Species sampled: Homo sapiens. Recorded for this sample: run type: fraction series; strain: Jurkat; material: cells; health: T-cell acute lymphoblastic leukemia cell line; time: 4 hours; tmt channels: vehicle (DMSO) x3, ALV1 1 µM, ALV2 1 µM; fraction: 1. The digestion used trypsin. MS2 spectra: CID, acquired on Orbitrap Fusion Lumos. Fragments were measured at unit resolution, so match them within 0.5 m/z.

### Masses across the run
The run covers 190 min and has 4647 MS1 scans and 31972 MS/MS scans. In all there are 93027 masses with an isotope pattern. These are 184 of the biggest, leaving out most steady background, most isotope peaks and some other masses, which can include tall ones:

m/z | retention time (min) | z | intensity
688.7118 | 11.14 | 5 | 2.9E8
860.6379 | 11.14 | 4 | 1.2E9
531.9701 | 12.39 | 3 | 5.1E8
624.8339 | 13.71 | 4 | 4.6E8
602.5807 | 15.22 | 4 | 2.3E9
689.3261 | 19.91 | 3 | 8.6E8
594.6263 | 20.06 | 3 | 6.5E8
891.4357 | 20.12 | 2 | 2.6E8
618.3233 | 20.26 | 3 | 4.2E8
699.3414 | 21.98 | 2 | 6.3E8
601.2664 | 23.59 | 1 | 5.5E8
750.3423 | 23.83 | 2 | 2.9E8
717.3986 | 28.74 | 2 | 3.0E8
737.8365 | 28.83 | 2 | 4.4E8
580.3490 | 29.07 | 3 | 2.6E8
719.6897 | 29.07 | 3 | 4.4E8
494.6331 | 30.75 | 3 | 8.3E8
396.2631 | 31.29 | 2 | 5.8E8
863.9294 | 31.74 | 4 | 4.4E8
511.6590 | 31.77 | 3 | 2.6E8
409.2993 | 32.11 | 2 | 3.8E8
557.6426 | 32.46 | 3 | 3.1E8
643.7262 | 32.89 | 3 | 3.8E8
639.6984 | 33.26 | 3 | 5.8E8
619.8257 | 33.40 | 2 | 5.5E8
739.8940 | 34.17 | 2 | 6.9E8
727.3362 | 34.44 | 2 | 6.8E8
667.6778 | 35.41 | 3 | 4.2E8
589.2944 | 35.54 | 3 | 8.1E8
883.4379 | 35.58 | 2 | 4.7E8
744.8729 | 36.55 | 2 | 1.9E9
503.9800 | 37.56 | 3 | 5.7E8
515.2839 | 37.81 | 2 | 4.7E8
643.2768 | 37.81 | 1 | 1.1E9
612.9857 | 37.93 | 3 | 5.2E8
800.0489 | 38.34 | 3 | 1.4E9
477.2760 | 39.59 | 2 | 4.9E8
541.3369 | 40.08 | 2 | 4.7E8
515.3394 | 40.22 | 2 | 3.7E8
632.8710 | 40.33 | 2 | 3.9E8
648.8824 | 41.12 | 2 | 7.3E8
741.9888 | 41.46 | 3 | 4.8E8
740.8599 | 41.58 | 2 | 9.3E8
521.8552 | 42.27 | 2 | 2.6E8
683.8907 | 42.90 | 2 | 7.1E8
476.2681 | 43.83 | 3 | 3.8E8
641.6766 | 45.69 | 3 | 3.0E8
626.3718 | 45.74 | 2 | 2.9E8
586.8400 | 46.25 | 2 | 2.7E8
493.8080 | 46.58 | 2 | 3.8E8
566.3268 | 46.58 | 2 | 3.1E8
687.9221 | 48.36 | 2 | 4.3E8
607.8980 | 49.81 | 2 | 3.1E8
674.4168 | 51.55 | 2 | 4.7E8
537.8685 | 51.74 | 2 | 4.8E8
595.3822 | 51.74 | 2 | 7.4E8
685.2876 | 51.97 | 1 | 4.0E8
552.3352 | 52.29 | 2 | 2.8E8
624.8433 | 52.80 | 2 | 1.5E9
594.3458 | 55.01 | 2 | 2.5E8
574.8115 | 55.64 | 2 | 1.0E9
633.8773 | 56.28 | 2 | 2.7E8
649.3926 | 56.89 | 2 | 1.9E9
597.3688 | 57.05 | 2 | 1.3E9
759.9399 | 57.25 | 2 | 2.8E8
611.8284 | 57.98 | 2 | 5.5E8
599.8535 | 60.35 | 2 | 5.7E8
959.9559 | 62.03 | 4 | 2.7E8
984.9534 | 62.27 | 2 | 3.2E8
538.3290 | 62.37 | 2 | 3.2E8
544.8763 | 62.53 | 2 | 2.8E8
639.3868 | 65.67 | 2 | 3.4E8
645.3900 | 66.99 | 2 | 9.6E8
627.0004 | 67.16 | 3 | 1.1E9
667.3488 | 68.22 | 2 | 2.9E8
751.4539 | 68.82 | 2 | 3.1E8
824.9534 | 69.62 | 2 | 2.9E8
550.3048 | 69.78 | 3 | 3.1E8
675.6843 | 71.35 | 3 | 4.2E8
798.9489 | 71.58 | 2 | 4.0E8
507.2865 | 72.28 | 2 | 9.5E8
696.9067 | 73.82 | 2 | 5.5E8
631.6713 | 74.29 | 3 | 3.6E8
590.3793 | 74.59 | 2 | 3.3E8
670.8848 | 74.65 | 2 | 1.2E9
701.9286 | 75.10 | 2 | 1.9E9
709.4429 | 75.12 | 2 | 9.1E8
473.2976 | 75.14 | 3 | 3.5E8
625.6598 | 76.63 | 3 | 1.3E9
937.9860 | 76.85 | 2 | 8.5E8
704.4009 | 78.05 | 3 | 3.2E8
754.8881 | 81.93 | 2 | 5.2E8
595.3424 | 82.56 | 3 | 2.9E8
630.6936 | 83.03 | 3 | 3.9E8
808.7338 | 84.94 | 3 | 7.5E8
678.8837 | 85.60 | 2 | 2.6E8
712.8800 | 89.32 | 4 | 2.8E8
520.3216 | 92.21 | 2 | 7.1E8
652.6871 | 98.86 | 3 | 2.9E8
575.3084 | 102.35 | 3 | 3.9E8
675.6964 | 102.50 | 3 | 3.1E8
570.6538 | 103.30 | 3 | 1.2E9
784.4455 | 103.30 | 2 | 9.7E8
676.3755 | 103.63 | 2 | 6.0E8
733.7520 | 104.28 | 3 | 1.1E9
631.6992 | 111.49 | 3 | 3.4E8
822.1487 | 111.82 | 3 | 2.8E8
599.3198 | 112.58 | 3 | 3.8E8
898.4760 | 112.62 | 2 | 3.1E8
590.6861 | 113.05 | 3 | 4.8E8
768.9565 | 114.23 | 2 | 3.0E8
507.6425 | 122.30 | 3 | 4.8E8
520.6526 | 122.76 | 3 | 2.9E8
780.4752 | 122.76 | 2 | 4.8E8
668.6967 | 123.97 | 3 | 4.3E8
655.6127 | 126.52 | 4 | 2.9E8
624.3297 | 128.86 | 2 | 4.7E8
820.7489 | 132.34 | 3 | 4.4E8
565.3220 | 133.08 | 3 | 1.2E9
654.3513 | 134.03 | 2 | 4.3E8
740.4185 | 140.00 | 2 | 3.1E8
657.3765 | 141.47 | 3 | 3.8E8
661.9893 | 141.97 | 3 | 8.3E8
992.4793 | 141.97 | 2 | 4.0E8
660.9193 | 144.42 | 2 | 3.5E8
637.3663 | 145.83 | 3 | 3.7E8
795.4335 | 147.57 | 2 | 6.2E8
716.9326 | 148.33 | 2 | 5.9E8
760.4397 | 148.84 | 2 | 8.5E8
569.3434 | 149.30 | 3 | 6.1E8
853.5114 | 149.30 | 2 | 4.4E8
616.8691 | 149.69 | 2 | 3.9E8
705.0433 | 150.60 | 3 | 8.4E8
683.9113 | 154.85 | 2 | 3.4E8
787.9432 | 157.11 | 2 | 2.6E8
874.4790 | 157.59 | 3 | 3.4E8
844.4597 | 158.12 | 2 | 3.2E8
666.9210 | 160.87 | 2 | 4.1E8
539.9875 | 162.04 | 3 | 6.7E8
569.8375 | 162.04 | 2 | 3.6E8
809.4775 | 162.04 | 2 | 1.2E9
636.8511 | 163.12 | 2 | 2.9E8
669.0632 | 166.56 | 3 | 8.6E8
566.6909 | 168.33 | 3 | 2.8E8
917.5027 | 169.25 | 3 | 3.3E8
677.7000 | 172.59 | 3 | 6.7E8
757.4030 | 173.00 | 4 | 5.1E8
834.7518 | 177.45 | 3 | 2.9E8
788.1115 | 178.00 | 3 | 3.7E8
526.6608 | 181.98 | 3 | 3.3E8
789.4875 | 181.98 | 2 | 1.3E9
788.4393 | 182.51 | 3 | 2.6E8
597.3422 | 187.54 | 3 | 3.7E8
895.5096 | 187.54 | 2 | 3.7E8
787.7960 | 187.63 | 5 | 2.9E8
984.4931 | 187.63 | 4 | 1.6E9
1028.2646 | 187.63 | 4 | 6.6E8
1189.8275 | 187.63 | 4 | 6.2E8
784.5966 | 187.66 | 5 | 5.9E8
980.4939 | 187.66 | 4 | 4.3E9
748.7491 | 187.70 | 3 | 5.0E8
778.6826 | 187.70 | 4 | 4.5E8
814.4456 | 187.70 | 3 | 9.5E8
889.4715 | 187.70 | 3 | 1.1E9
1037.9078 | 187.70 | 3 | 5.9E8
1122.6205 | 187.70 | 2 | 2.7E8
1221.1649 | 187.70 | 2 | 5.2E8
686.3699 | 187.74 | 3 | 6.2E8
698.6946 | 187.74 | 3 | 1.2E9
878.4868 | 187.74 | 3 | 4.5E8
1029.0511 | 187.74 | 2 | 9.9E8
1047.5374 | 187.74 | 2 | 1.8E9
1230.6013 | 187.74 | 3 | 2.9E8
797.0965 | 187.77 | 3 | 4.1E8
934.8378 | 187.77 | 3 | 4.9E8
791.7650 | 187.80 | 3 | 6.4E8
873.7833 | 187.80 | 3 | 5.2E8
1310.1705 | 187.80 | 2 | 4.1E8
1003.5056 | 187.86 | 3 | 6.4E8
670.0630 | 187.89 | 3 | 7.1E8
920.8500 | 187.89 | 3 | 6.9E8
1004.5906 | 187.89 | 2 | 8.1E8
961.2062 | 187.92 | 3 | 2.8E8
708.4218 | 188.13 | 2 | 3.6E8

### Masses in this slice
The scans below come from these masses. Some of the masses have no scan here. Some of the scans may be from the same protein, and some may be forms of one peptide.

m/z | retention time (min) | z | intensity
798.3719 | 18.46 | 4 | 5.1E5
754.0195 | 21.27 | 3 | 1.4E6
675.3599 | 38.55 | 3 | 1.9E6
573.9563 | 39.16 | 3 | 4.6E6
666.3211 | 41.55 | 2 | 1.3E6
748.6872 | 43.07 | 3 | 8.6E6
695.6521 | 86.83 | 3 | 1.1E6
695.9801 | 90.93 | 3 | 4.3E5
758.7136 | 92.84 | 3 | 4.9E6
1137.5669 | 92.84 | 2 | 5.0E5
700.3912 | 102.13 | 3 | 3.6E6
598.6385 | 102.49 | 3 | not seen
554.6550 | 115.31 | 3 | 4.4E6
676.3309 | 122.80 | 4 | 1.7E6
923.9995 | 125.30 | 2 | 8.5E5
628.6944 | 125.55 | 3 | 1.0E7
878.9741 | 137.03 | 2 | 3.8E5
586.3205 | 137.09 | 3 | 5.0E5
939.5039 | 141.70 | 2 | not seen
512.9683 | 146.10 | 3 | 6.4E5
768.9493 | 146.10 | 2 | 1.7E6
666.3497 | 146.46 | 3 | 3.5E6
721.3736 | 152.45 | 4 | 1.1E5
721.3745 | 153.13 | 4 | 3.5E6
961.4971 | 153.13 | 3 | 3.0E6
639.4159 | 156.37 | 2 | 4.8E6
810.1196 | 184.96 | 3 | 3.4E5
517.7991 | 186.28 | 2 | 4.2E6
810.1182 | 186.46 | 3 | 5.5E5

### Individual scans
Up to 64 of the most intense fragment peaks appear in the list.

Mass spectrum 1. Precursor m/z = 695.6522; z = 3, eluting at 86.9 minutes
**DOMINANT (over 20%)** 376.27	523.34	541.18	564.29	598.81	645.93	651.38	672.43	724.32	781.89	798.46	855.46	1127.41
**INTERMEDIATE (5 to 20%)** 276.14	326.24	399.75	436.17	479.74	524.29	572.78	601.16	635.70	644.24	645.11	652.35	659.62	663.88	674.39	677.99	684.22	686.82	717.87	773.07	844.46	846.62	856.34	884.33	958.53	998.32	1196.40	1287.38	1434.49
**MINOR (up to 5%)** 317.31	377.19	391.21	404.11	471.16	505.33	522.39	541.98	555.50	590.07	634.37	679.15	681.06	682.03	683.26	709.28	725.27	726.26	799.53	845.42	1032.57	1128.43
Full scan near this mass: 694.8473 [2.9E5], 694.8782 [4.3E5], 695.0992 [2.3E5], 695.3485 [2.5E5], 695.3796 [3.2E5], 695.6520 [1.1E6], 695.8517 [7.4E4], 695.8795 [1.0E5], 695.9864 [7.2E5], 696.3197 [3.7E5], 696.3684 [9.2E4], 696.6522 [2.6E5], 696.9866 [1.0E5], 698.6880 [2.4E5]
Candidates:
  (+229.16)-C(+57.02)NGYC(+57.02)NEC(+57.02)FQFK(+229.16), 0.99
From: Tumor necrosis factor alpha-induced protein 3 (TNFAIP3, P21580)
Identified fragments:
ion	m/z
b11++	855.46
y2	523.34
y1	376.27
b7++	564.29
y3	651.38
y8-H2O++	672.43
y4	798.46
b10++	781.89
b7	1127.41
b4	724.32
b8-H2O++ or b8-NH3++	635.70
b8	1287.38
b10-H2O++	773.07
b5	884.33
b8++	644.24
b11-H2O++	846.62
b9++	717.87
y5++	479.74
y5	958.53
y2 iso1	524.29
b6	998.32
y3 iso1	652.35
y4++	399.75
b9	1434.49
y3++	326.24
y1 iso1	377.19
y2-H2O	505.33
b7 iso1	1128.43
y3-NH3	634.37
y4 iso1	799.53
b4 iso1	725.27

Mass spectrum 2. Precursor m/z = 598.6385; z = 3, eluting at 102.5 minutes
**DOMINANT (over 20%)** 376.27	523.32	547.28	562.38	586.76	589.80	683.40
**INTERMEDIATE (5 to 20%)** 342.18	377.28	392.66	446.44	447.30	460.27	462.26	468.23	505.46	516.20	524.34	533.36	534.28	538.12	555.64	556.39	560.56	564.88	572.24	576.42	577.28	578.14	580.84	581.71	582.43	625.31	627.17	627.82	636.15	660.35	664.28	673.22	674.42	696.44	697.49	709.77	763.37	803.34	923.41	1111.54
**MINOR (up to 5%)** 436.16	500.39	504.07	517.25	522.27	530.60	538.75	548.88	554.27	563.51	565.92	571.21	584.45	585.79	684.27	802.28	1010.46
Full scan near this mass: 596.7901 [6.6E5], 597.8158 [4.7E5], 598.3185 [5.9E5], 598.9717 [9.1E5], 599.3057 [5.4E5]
Candidates:
  (+229.16)-TFN(+0.98)GIC(+57.02)STC(+57.02)FK(+229.16), 0.95
From: Tumor necrosis factor alpha-induced protein 3 (TNFAIP3, P21580)
Identified fragments:
ion	m/z
y2	523.32
y1	376.27
b8-H2O++	547.28
y3	683.40
b9-H2O++	627.17
b6++	462.26
b5	763.37
b10++	709.77
b6	923.41
y3++	342.18
y2 iso1	524.34
y6++	516.20
b2-H2O	460.27
b8++	556.39
y1 iso1	377.28
b8	1111.54
b7	1010.46
y3 iso1	684.27

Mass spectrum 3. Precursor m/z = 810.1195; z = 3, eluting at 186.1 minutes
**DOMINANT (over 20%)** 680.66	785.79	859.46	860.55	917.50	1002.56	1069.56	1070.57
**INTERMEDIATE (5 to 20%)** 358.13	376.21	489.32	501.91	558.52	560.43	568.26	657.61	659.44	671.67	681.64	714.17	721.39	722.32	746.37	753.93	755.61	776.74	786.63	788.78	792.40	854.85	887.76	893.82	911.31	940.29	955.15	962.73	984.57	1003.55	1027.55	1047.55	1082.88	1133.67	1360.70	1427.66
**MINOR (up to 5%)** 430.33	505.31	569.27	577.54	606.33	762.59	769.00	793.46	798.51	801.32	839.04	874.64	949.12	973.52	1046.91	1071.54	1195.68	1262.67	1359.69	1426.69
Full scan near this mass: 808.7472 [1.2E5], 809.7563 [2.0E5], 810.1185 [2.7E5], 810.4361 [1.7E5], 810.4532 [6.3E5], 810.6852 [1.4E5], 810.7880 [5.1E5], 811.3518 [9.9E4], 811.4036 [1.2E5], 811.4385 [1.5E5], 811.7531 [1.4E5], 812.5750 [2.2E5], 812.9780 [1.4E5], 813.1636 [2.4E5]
Candidates:
  (+229.16)-QSATEIPLPM(+15.99)LPLADTEK(+229.16), 0.99
From: Septin-1 (SEPTIN1, Q8WYJ6)
Identified fragments:
ion	m/z
y10++	680.66
y12++	785.79
b6	859.46
b8	1069.56
y7	1002.56
y1	376.21
y7 iso1	1003.55
y7++	501.91
b11++	714.17
b14++	854.85
y4	721.39
y5	792.40
b16++	962.73
y7-H2O	984.57
b1	358.13
b5	746.37
y2	505.31
b11	1426.69
y10	1359.69
y3	606.33
b12++	762.59
y5 iso1	793.46
y9	1262.67

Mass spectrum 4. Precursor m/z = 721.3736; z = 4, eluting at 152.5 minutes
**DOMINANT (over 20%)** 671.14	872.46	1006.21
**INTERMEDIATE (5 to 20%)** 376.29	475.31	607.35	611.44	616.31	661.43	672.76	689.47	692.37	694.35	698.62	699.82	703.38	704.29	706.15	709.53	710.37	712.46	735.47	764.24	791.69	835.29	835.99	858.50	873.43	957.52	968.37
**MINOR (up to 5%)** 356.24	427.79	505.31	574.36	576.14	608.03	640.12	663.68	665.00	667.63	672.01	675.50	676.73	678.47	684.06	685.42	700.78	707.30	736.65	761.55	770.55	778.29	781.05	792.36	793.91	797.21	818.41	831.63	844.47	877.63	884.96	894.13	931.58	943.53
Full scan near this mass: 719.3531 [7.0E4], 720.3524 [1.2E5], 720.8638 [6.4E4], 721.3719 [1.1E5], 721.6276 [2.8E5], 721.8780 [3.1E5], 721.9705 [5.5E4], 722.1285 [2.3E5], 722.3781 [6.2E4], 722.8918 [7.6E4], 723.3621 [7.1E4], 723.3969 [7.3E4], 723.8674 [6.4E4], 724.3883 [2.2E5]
Candidates:
  (+229.16)-NPVATC(+57.02)PPFSLFTPHQC(+57.02)PEPK(+229.16), 0.99
From: DDB1- and CUL4-associated factor 1 (DCAF1, Q9Y4B6)
Identified fragments:
ion	m/z
y15+++	671.14
b6	872.46
y15++	1006.21
b5	712.46
y10++	735.47
b11-H2O++	698.62
b4	611.44
b6 iso1	873.43
y1	376.29
y14++	957.52

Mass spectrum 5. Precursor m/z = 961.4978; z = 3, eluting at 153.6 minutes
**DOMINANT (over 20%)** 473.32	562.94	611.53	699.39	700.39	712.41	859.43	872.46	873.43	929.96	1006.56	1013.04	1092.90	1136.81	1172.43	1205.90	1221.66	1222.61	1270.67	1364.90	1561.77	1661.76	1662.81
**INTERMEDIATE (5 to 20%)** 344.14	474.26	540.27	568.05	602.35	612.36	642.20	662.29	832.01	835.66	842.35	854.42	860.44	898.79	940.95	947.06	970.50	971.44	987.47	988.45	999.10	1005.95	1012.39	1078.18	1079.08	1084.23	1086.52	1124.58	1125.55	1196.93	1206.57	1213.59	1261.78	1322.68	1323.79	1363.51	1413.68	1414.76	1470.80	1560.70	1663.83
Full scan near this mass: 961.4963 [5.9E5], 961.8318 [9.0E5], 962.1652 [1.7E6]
Same neutral mass as scan 4, at another charge. Shared peaks include scan 4's b5, b6 and y15++.
Candidates:
  (+229.16)-NPVATC(+57.02)PPFSLFTPHQC(+57.02)PEPK(+229.16), 0.99
From: DDB1- and CUL4-associated factor 1 (DCAF1, Q9Y4B6)
Identified fragments:
ion	m/z
y8++ or b4	611.53
y8	1221.66
y4	699.39
b6	872.46
y2	473.32
b17++	1092.90
y5	859.43
y8 iso1	1222.61
b19++	1205.90
b6 iso1	873.43
b13	1661.76
y7++	562.94
y17++	1136.81
y4 iso1	700.39
y18++	1172.43
b5	712.41
y5 iso1	860.44
b3	540.27
y6-NH3	970.50
b1	344.14
y16++	1086.52
y12++	835.66
y6	987.47
y2 iso1	474.26
b11	1413.68
y7	1124.58
y9 iso1	1323.79
b6-H2O	854.42
y9	1322.68
y3	602.35
y15++	1005.95
b12	1560.70
b9	1213.59
b16++	1012.39
y6-NH3 iso1	971.44
b11 iso1	1414.76

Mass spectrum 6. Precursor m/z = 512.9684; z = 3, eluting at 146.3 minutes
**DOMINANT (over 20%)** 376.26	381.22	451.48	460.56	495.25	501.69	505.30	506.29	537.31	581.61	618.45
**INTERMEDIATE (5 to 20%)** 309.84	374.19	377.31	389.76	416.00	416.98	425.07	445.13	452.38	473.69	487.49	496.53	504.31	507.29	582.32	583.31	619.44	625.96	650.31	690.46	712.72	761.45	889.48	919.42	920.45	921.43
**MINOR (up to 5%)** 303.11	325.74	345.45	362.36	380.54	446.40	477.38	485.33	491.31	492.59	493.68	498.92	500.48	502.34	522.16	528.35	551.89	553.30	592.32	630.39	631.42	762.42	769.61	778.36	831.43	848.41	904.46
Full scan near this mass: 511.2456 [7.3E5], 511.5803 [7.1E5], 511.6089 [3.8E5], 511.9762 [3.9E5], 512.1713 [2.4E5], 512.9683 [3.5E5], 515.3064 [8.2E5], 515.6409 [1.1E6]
Candidates:
  (+229.16)-GLMVMSAIEK(+229.16), 0.99
From: Iron-sulfur cluster transfer protein NUBPL (NUBPL, Q8TB37)
Identified fragments:
ion	m/z
b7-H2O++	451.48
y2	505.30
y1	376.26
b9++	581.61
b7++	460.56
y2 iso1	506.29
b5++	381.22
y3	618.45
b7	919.42
y3++	309.84
b6++	425.07
y6-H2O	889.48
b5	761.45
y1 iso1	377.31
y9++	625.96
b4	630.39
b6	848.41
b5 iso1	762.42

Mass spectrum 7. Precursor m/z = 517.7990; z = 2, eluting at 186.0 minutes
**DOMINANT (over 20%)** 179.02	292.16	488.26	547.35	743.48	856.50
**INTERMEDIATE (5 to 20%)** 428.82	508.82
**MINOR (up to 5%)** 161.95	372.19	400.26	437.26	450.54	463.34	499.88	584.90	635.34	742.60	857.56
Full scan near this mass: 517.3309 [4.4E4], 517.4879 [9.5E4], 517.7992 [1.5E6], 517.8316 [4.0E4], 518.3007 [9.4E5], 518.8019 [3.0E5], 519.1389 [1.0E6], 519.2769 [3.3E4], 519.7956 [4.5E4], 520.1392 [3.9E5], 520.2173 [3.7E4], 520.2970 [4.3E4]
Candidates:
  (+229.16)-GIFPVLC(+57.02), 0.98
From: Pyruvate kinase PKM (PKM, P14618)
Identified fragments:
ion	m/z
b5	743.48
b6	856.50
y2	292.16
y1	179.02
b3	547.35
y4	488.26
precursor-H2O++	508.82
y1-NH3	161.95
b6 iso1	857.56
y5	635.34
a2	372.19
b2	400.26

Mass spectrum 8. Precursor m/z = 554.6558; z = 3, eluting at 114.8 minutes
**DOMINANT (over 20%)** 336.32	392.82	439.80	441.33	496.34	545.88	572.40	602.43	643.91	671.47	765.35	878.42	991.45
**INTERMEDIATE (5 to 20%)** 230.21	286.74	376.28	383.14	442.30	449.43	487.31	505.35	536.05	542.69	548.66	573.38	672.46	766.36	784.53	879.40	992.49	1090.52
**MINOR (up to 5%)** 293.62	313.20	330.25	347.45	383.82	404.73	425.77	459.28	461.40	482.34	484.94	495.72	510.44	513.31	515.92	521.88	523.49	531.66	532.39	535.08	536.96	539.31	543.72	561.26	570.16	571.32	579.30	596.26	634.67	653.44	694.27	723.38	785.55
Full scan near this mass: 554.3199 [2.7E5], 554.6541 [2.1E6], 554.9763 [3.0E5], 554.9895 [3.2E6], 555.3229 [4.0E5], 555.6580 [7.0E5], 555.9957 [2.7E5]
Candidates:
  (+229.16)-C(+57.02)C(+57.02)SGAIIVLT(-18.01)K(+229.16), 0.90
From: Pyruvate kinase PKM (PKM, P14618)
Identified fragments:
ion	m/z
y3	572.40
y4	671.47
b7++	496.34
b6	878.42
b9++	602.43
b8++	545.88
b6++	439.80
y2-H2O	441.33
b5	765.35
y4++	336.32
b10++	643.91
b7	991.45
y5++	392.82
y3++	286.74
y5	784.53
b6 iso1	879.40
y4 iso1	672.46
b5++	383.14
b7-H2O++	487.31
y3 iso1	573.38
b8	1090.52
y1	376.28
b5 iso1	766.36
y6++	449.43
b7 iso1	992.49
y2++	230.21
b4	694.27
y4-H2O	653.44
y5 iso1	785.55
y7++	484.94
y2	459.28
y8++	513.31

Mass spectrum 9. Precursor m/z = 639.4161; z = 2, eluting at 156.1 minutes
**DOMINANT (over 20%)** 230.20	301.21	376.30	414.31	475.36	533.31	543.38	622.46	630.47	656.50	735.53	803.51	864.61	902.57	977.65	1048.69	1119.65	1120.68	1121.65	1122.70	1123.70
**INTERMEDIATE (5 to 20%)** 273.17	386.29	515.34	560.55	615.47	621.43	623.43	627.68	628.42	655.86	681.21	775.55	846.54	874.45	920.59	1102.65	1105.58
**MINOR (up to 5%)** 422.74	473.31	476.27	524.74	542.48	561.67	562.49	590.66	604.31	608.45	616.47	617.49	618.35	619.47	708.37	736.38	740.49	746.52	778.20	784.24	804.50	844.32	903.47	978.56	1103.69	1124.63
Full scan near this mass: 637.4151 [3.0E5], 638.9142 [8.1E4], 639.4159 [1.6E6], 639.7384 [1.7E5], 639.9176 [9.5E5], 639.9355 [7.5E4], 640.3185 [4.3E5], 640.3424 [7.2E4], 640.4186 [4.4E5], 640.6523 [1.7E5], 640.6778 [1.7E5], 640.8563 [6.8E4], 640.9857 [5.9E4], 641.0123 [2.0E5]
Candidates:
  (+229.16)-ALELFVK(+229.16), 0.99
From: Ubiquitin carboxyl-terminal hydrolase 36 (USP36, Q9P275)
Identified fragments:
ion	m/z
b3	543.38
y4	735.53
y3	622.46
b5	803.51
y1	376.30
y5	864.61
y6	977.65
b4	656.50
b6	902.57
y2	475.36
b1	301.21
b2	414.31
precursor-H2O++	630.47
a3	515.34
a1	273.17
a2	386.29
y5-H2O	846.54
a4	628.42
a5	775.55
y3 iso1	623.43
b6 iso1	903.47
y4 iso1	736.38
y6 iso1	978.56
b5 iso1	804.50
y2 iso1	476.27

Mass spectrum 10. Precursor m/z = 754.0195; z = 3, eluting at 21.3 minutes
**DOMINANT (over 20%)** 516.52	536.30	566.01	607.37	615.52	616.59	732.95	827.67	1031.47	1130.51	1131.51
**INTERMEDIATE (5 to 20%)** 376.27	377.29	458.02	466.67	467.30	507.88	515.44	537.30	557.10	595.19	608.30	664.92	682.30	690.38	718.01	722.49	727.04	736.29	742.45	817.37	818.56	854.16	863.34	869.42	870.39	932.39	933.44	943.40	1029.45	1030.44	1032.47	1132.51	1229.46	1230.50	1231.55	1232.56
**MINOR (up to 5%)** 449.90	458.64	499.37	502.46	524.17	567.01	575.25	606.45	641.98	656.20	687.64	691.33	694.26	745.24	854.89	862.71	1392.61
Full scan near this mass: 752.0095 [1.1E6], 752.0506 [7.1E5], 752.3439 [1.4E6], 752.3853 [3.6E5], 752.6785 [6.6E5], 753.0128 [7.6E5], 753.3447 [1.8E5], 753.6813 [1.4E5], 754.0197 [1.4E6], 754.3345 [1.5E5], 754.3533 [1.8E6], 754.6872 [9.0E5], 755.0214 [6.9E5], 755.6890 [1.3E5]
Candidates:
  (+229.16)-GSSNNQDVVTC(+57.02)DM(+15.99)AC(+57.02)K(+229.16), 0.99
From: Transmembrane protein 214 (TMEM214, Q6NUQ4)
Identified fragments:
ion	m/z
b9++	566.01
y7	1130.51
b8++	516.52
y2	536.30
y3	607.37
b8	1031.47
b10++	616.59
y8++	615.52
b13++	827.67
b8 iso1	1032.47
y5	869.42
y1	376.27
b14++	863.34
y6++	515.44
y6	1029.45
y10++	722.49
y3 iso1	608.30
y2 iso1	537.30
b7	932.39
b7++	466.67
y5 iso1	870.39
y8	1229.46
b6	817.37
y9++	664.92
y4-H2O	736.29
b4	575.25

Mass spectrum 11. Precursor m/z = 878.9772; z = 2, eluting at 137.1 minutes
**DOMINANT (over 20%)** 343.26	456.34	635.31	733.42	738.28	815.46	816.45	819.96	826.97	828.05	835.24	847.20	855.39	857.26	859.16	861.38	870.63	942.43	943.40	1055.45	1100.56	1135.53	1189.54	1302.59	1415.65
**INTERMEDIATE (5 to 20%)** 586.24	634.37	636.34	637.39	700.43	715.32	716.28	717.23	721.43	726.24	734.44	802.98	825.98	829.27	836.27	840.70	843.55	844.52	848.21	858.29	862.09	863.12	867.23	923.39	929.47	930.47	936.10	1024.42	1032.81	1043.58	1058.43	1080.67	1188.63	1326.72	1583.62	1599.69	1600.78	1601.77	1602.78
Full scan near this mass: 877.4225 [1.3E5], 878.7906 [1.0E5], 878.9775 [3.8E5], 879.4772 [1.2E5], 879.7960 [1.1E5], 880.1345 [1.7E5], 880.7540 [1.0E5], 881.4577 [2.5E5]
Candidates:
  (+229.16)-LIIMDNLGPEQER, 0.99
From: Signal-induced proliferation-associated 1-like protein 3 (SIPA1L3, O60292)
Identified fragments:
ion	m/z
b5	815.46
y8	942.43
b2	456.34
b1	343.26
y6	715.32
b4	700.43
y10	1188.63
b6	929.47

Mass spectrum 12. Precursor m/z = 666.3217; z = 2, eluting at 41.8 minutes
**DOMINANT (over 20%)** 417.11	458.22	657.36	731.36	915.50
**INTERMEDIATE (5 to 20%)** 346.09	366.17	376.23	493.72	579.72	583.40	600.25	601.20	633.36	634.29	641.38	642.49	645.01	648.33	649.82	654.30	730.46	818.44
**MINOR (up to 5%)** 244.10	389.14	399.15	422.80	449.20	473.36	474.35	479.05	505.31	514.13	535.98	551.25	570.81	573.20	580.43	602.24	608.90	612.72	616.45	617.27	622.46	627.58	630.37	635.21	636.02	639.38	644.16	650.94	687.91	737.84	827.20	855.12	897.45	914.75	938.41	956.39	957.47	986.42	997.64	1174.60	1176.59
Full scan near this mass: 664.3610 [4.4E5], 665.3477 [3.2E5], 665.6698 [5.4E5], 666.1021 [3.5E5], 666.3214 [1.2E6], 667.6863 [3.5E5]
Candidates:
  (+42.01)-MGDAPSPEEK(+229.16), 0.99
From: Tyrosine--tRNA ligase, cytoplasmic (YARS1, P54577)
Identified fragments:
ion	m/z
y6	915.50
y6++	458.22
b4	417.11
y4	731.36
precursor-H2O++	657.36
y9++	579.72
y7++	493.72
b3	346.09
b6	601.20
y3	634.29
y1	376.23
y5	818.44
y2	505.31
y9-H2O++	570.81
b9	956.39
y6-H2O	897.45
y3-NH3	617.27
b5	514.13
b6 iso1	602.24
y3 iso1	635.21
b9 iso1	957.47

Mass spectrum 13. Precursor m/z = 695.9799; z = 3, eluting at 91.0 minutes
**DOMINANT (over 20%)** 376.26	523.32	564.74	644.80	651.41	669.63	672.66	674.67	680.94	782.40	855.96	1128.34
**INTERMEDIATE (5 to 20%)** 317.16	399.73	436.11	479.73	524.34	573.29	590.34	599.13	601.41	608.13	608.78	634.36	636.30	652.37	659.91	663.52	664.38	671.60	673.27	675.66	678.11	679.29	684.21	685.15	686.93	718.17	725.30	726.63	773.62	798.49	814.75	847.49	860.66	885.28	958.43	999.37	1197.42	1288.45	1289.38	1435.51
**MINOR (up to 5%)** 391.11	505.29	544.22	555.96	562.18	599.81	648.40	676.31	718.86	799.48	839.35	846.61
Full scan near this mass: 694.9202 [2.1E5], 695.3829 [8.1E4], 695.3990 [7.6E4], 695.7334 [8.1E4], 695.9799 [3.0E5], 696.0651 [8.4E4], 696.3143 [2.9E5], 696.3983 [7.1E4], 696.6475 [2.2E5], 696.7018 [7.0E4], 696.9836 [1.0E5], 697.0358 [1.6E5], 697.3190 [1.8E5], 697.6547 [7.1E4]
Against scan 1, the neutral mass is about 0.98 Da heavier. Shared peaks include scan 1's b9++, y1, y2, y3, y4, y4++, y5 and y5++.
Candidates:
  (+229.16)-C(+57.02)N(+0.98)GYC(+57.02)NEC(+57.02)FQFK(+229.16), 0.98
From: Tumor necrosis factor alpha-induced protein 3 (TNFAIP3, P21580)
Identified fragments:
ion	m/z
b11++	855.96
y2	523.32
y1	376.26
b7++	564.74
y3	651.41
b10++ or y10-H2O++	782.40
b8++	644.80
b7	1128.34
y4	798.49
b5	885.28
b9++	718.17
b8	1288.45
y3 iso1	652.37
y5++	479.73
b4	725.30
y2 iso1	524.34
b6	999.37
y4++	399.73
y5	958.43
y3-NH3	634.36
y7++	601.41
b9	1435.51
b8 iso1	1289.38
y4 iso1	799.48
b3	562.18

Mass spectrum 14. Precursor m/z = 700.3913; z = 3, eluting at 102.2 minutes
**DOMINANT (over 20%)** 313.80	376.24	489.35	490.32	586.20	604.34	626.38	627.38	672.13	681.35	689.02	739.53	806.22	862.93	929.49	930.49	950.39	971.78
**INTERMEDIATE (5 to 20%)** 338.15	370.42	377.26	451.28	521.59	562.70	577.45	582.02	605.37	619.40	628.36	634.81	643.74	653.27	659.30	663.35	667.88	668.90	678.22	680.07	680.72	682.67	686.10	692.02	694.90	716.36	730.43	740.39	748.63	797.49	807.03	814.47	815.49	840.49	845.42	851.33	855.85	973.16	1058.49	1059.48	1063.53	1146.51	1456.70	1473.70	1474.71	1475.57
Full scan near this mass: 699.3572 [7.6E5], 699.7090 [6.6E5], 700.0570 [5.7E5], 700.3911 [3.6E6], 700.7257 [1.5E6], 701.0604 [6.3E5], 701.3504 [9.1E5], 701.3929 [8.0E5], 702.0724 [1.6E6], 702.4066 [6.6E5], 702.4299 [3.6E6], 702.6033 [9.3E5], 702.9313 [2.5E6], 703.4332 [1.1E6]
Candidates:
  (+229.16)-C(+57.02)TLPIDESNTIHLK(+229.16), 0.99
From: GATOR1 complex protein NPRL2 (NPRL2, Q8WTW4)
Identified fragments:
ion	m/z
y3	626.38
b12++	806.22
y2	489.35
b10-H2O++	672.13
y1	376.24
y3 iso1	627.38
b3	604.34
b13++	862.93
y3++	313.80
y8++ or b3-H2O	586.20
y2 iso1	490.32
y4	739.53
b6	929.49
b3 iso1	605.37
y1 iso1	377.26
b10++	680.72
y7++	521.59
b5	814.47
y4 iso1	740.39
y11++	748.63
b7	1058.49
b11	1473.70
y13++	855.85
y9++	643.74
y4++	370.42
y5	840.49
b11-NH3	1456.70

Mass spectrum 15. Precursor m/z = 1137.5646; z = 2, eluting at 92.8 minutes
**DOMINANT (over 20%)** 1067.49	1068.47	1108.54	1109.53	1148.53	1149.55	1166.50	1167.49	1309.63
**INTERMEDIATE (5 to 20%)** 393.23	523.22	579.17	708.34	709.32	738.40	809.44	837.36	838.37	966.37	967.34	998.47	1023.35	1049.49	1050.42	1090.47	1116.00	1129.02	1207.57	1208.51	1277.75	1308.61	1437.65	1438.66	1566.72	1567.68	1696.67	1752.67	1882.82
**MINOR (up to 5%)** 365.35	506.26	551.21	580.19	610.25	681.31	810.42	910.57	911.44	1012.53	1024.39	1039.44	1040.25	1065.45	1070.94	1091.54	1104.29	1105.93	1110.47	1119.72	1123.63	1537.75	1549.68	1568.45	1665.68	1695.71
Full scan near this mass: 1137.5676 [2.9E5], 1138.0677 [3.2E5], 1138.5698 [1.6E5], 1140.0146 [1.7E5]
Candidates:
  (+229.16)-YWEEETVPTTAGASPGPPR, 0.99
From: WD repeat-containing protein 46 (WDR46, O15213)
Identified fragments:
ion	m/z
y12	1108.54
b6	1067.49
b7-H2O	1148.53
b7	1166.50
b6 iso1	1068.47
b7-H2O iso1	1149.55
b5	966.37
b6-H2O	1049.49
b5 iso1	967.34
b3	708.34
b6-H2O iso1	1050.42
y14	1308.61
b4	837.36
y13	1207.57
b1	393.23
b4 iso1	838.37
b3 iso1	709.32
y9	809.44
y16	1566.72
b2	579.17
y5	523.22
y12-H2O	1090.47
y8	738.40
y17	1695.71
y9 iso1	810.42
y16-NH3	1549.68
a6	1039.44
y6	610.25
y10	910.57
a1	365.35
a2	551.21
y7	681.31

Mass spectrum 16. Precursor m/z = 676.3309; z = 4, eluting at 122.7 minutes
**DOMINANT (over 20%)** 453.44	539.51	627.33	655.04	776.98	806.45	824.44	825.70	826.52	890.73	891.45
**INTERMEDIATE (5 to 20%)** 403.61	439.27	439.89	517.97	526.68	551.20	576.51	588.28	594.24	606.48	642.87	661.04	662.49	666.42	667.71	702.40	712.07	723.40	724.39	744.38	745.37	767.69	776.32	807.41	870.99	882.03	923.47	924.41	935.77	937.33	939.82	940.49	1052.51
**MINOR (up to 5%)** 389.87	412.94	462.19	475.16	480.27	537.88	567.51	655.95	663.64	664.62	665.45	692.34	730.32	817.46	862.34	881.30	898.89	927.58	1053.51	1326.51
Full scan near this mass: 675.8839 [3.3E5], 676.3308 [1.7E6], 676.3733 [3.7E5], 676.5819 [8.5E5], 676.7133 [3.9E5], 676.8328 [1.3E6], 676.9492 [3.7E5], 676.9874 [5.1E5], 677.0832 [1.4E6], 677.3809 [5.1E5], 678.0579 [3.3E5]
Candidates:
  (+229.16)-YSWGTVEVENPHHC(+57.02)DFLNLR, 0.99
From: Septin-1 (SEPTIN1, Q8WYJ6)
Identified fragments:
ion	m/z
y14++	890.73
y13++	825.70
y10++	655.04
y15+++	627.33
b5	824.44
y12++	776.32
y12+++ or b7-H2O++	517.97
y9++	606.48
b14+++	642.87
y13+++	551.20
y11++	712.07
y16+++	661.04
y14+++	594.24
b4	723.40
y7	937.33
b6	923.47
b7	1052.51
b3	666.42
y5	662.49
b4 iso1	724.39
b6 iso1	924.41
b7 iso1	1053.51
y8++	537.88
b2	480.27

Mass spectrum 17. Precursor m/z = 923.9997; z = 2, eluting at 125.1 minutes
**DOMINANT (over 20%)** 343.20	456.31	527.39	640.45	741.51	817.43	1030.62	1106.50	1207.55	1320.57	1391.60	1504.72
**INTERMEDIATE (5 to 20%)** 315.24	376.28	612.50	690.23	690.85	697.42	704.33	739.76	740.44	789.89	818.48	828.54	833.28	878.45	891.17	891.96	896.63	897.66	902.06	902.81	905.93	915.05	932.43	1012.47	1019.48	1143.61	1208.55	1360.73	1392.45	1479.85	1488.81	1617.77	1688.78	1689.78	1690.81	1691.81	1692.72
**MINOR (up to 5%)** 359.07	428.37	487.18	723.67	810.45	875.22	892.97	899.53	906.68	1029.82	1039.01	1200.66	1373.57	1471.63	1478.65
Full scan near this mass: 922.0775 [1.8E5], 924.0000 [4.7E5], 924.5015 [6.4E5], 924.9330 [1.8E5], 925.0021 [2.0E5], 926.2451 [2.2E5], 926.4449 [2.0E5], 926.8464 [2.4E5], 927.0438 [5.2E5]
Candidates:
  (+229.16)-LLALTSSDLGC(+57.02)QPSR, 0.99
From: Transmembrane protein 192 (TMEM192, Q8IY95)
Identified fragments:
ion	m/z
y7	817.43
b8	1030.62
y11	1207.55
y13	1391.60
y14	1504.72
b3	527.39
y12	1320.57
y10	1106.50
b4	640.45
b2	456.31
b5	741.51
b1	343.20
precursor-H2O++	915.05
b12	1488.81
b9	1143.61
y9	1019.48
b7-H2O	897.66
y6	704.33
b6	828.54
b11	1360.73
y13 iso1	1392.45
b8-H2O	1012.47
a4	612.50
y7 iso1	818.48
a1	315.24
y8	932.43
y11 iso1	1208.55
b10	1200.66
b6-H2O	810.45
y4	487.18
y13-H2O	1373.57
a2	428.37
y3	359.07

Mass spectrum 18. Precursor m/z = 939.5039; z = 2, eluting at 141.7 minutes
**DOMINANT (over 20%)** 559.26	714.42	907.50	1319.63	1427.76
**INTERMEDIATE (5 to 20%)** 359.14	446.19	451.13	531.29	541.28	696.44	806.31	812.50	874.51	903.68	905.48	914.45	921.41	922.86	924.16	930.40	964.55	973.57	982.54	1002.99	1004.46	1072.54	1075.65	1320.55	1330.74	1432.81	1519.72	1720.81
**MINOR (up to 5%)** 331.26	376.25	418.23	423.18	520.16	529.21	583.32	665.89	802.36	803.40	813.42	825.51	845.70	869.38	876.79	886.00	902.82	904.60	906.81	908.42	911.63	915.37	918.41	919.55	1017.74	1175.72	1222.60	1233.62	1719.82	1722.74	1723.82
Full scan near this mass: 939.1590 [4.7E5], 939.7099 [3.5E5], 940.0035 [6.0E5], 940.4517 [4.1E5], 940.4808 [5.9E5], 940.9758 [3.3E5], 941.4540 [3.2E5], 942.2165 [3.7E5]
Candidates:
  (+229.16)-ESIPFAVVGSC(+57.02)EVVR, 0.99
From: Septin-1 (SEPTIN1, Q8WYJ6)
Identified fragments:
ion	m/z
y12	1319.63
b3	559.26
b2	446.19
a3	531.29
y8	905.48
b7	973.57
y14	1519.72
b6	874.51
y7	806.31
y9	1004.46
b8	1072.54
y12 iso1	1320.55
precursor-H2O++	930.40
b3-H2O	541.28
y13	1432.81
y10	1075.65
b1	359.14
a1	331.26
b5	803.40
a2	418.23
y11	1222.60

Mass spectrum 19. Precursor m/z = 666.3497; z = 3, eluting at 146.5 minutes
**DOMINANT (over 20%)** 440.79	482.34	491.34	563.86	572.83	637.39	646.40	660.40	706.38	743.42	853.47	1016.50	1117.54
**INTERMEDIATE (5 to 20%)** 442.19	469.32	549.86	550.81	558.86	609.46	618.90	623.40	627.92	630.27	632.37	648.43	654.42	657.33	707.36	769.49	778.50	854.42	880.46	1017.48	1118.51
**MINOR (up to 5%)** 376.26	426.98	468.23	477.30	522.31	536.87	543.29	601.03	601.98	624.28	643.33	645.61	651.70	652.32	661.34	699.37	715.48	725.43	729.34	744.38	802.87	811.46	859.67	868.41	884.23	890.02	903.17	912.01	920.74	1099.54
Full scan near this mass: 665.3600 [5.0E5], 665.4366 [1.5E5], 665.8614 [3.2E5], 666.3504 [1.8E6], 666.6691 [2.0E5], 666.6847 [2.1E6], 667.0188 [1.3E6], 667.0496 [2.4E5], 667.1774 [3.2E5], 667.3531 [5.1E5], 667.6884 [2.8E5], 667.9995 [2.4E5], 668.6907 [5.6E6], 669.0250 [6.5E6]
Candidates:
  (+229.16)-PDSTLHTYFPSFLSR, 0.99
From: Transmembrane protein 214 (TMEM214, Q6NUQ4)
Identified fragments:
ion	m/z
precursor-H2O+++	660.40
y6	706.38
b7++	491.34
y7	853.47
b5	743.42
b9++	646.40
b8-H2O++	563.86
y8	1016.50
b6++	440.79
b7-H2O++	482.34
b8++	572.83
y9	1117.54
b9-H2O++	637.39
y10-H2O++	618.90
b2	442.19
y6 iso1	707.36
y10++	627.92
y13-H2O++	769.49
y5	609.46
y13++	778.50
y7 iso1	854.42
b6	880.46
y9 iso1	1118.51
y8 iso1	1017.48
b4	630.27
b5 iso1	744.38
b5-H2O	725.43
b14++	912.01
b12-H2O++	802.87
y4	522.31

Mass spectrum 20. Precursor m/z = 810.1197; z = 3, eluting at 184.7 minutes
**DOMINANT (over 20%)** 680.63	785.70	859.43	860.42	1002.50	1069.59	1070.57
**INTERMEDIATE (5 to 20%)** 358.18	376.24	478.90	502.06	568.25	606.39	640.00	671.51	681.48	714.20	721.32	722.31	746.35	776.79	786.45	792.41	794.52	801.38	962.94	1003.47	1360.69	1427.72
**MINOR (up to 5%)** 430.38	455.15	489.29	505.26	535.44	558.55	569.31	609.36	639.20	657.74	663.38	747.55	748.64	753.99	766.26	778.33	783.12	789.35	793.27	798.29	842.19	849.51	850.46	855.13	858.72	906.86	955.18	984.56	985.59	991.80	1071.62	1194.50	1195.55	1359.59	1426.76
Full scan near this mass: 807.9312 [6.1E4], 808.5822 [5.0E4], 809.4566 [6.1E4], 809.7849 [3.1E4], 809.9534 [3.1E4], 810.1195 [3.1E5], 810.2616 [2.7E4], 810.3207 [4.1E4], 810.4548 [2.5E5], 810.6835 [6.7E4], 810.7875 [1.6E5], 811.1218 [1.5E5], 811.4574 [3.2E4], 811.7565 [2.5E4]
The same precursor as scan 3. The peaks in common include that scan's y2, y3, y4, y5, y7, y7++, y10++ and y12++.
Candidates:
  (+229.16)-QSATEIPLPM(+15.99)LPLADTEK(+229.16), 0.99
From: Septin-1 (SEPTIN1, Q8WYJ6)
Identified fragments:
ion	m/z
y10++	680.63
y12++	785.70
b6	859.43
b8	1069.59
b6 iso1	860.42
y7	1002.50
y5	792.41
y7++	502.06
b11++	714.20
y10-H2O++	671.51
y4	721.32
b5	746.35
y1	376.24
y3	606.39
y2	505.26
y13++	842.19
y7-H2O	984.56
b11	1426.76
y5 iso1	793.27

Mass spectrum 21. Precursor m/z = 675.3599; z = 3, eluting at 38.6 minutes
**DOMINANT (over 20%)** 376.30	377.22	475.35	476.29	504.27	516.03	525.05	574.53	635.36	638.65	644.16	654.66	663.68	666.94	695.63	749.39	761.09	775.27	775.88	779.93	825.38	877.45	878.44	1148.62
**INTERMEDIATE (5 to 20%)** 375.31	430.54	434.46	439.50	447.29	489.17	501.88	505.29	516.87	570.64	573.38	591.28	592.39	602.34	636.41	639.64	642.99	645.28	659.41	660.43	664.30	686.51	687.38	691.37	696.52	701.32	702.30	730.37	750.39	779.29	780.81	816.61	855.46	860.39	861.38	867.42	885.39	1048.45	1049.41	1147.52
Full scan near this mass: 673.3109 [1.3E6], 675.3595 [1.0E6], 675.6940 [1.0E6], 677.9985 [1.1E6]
Candidates:
  (+229.16)-SQQAGPSYVQNC(+57.02)VK(+229.16), 0.99
From: E3 ubiquitin-protein ligase Arkadia (RNF111, Q6ZNA4)
Identified fragments:
ion	m/z
b8-H2O++	516.03
y1	376.30
b9++	574.53
y2	475.35
y4	749.39
b11++	695.63
b13++	825.38
y5	877.45
y3	635.36
b12++	775.27
y1 iso1	377.22
y4 iso1	750.39
b9	1147.52
b8	1048.45
b5	701.32
b7-H2O	867.42
b11-H2O++	686.51
y5-NH3	860.39
y4++	375.31
b3	573.38
b8 iso1	1049.41
b7	885.39

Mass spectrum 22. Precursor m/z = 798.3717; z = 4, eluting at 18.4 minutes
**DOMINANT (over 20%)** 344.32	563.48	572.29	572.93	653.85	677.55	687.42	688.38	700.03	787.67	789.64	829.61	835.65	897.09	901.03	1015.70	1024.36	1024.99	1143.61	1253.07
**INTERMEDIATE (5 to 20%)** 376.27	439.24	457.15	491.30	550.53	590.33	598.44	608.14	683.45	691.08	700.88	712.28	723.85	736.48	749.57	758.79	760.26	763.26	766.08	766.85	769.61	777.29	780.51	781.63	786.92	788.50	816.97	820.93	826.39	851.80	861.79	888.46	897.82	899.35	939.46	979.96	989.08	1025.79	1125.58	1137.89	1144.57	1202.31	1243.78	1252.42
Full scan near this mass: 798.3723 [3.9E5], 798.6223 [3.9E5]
Candidates:
  (+229.16)-HEPHQDSGEEAEGC(+57.02)PSAPEETPVDK(+229.16), 0.99
From: Calmin (CLMN, Q96JQ2)
Identified fragments:
ion	m/z
b21+++	835.65
y4	687.42
b14++	897.09
b17++	1024.36
y8++ or y3-H2O	572.29
y4++	344.32
y4 iso1	688.38
y8	1143.61
y11++	700.03
b23+++	901.03
y2	491.30
b20++	1202.31
b21++	1252.42
b16++	989.08
b19++	1137.89
y8 iso1	1144.57
y3	590.33
y1	376.27
b14+++	598.44
b11++	723.85
b24+++	939.46
b4-H2O	712.28
b13++	816.97
b16-H2O++	979.96
b17+++	683.45
b19+++	758.79
y8-H2O	1125.58
y9++	608.14

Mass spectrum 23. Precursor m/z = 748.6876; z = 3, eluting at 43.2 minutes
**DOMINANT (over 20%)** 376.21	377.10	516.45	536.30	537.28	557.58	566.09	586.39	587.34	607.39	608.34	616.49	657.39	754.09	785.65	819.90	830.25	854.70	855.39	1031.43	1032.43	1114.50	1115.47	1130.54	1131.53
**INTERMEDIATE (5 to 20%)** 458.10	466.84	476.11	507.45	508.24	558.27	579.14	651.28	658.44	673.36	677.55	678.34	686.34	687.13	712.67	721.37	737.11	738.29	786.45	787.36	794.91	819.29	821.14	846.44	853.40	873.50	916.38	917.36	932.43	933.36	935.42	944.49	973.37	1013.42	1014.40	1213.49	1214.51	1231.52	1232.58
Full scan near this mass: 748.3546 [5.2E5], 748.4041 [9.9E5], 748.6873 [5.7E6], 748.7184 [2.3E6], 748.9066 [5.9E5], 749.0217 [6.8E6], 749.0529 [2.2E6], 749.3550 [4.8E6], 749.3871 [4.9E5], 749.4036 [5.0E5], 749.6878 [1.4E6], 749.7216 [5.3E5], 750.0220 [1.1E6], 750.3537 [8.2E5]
Relative to scan 10, the neutral mass is about 16.00 Da lighter. Recurring here: that scan's b7, b8, b8++, b9++, b10++, y1 and y2. Shifted by that mass, divided by the ion's charge: scan 10's b13++ to 819.29, y5 to 853.40, y6 to 1013.42, y7 to 1114.50, y8 to 1213.49.
Candidates:
  (+229.16)-GSSNNQDVVTC(+57.02)DMAC(+57.02)K(+229.16), 0.99
From: Transmembrane protein 214 (TMEM214, Q6NUQ4)
Identified fragments:
ion	m/z
y2	536.30
y3 or y8++	607.39
b9	1130.54
b8++	516.45
y1	376.21
b9++	566.09
b8	1031.43
y2 iso1	537.28
b14++	854.70
b10++	616.49
y7	1114.50
b12++	754.09
y6++ or b8-H2O++	507.45
y5	853.40
y6	1013.42
b13++	819.29
b7	932.43
b10	1231.52
y4-NH3	721.37
y8	1213.49
b7 iso1	933.36
b10 iso1	1232.58

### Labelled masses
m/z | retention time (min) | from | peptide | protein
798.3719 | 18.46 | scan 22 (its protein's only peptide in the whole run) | (+229.16)-HEPHQDSGEEAEGC(+57.02)PSAPEETPVDK(+229.16) | CLMN (rests on one peptide)
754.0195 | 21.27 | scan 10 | (+229.16)-GSSNNQDVVTC(+57.02)DM(+15.99)AC(+57.02)K(+229.16) | TMEM214
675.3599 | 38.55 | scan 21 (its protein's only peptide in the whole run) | (+229.16)-SQQAGPSYVQNC(+57.02)VK(+229.16) | RNF111 (rests on one peptide)
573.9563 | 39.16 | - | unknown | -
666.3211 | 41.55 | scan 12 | (+42.01)-MGDAPSPEEK(+229.16) | YARS1
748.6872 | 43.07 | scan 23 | (+229.16)-GSSNNQDVVTC(+57.02)DMAC(+57.02)K(+229.16) | TMEM214
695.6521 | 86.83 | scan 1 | (+229.16)-C(+57.02)NGYC(+57.02)NEC(+57.02)FQFK(+229.16) | TNFAIP3
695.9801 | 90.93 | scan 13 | (+229.16)-C(+57.02)N(+0.98)GYC(+57.02)NEC(+57.02)FQFK(+229.16) | TNFAIP3
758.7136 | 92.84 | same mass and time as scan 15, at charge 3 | (+229.16)-YWEEETVPTTAGASPGPPR | WDR46
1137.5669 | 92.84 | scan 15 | (+229.16)-YWEEETVPTTAGASPGPPR | WDR46
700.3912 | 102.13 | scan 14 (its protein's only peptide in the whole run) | (+229.16)-C(+57.02)TLPIDESNTIHLK(+229.16) | NPRL2 (rests on one peptide)
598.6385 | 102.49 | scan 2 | (+229.16)-TFN(+0.98)GIC(+57.02)STC(+57.02)FK(+229.16) | TNFAIP3
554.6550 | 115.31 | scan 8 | (+229.16)-C(+57.02)C(+57.02)SGAIIVLT(-18.01)K(+229.16) | PKM
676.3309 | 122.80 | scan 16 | (+229.16)-YSWGTVEVENPHHC(+57.02)DFLNLR | SEPTIN1
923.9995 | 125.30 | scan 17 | (+229.16)-LLALTSSDLGC(+57.02)QPSR | TMEM192
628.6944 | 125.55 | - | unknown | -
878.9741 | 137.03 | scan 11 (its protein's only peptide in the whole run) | (+229.16)-LIIMDNLGPEQER | SIPA1L3 (rests on one peptide)
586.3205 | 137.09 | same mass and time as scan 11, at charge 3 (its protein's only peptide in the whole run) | (+229.16)-LIIMDNLGPEQER | SIPA1L3 (rests on one peptide)
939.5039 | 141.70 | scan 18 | (+229.16)-ESIPFAVVGSC(+57.02)EVVR | SEPTIN1
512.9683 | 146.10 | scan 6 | (+229.16)-GLMVMSAIEK(+229.16) | NUBPL
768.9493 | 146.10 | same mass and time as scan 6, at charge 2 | (+229.16)-GLMVMSAIEK(+229.16) | NUBPL
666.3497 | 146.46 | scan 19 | (+229.16)-PDSTLHTYFPSFLSR | TMEM214
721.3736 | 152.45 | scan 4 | (+229.16)-NPVATC(+57.02)PPFSLFTPHQC(+57.02)PEPK(+229.16) | DCAF1
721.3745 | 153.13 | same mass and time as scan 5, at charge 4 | (+229.16)-NPVATC(+57.02)PPFSLFTPHQC(+57.02)PEPK(+229.16) | DCAF1
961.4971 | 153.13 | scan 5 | (+229.16)-NPVATC(+57.02)PPFSLFTPHQC(+57.02)PEPK(+229.16) | DCAF1
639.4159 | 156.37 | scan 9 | (+229.16)-ALELFVK(+229.16) | USP36
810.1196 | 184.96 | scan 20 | (+229.16)-QSATEIPLPM(+15.99)LPLADTEK(+229.16) | SEPTIN1
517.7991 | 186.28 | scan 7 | (+229.16)-GIFPVLC(+57.02) | PKM
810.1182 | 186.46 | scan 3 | (+229.16)-QSATEIPLPM(+15.99)LPLADTEK(+229.16) | SEPTIN1

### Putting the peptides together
- Scans 1, 2 and 13: 2 peptides of Tumor necrosis factor alpha-induced protein 3 (TNFAIP3, P21580). These scans cover residues 531-541 and 775-786 of its 790 residues.
- Scans 3, 16, 18 and 20: 3 peptides of Septin-1 (SEPTIN1, Q8WYJ6). These scans cover residues 226-240, 252-271 and 319-336 of its 372 residues.
- Scans 7 and 8: 2 peptides of Pyruvate kinase PKM (PKM, P14618). These scans cover residues 423-433 and 468-474 of its 531 residues.
- Scans 10, 19 and 23: 2 peptides of Transmembrane protein 214 (TMEM214, Q6NUQ4). These scans cover residues 358-372 and 454-469 of its 689 residues.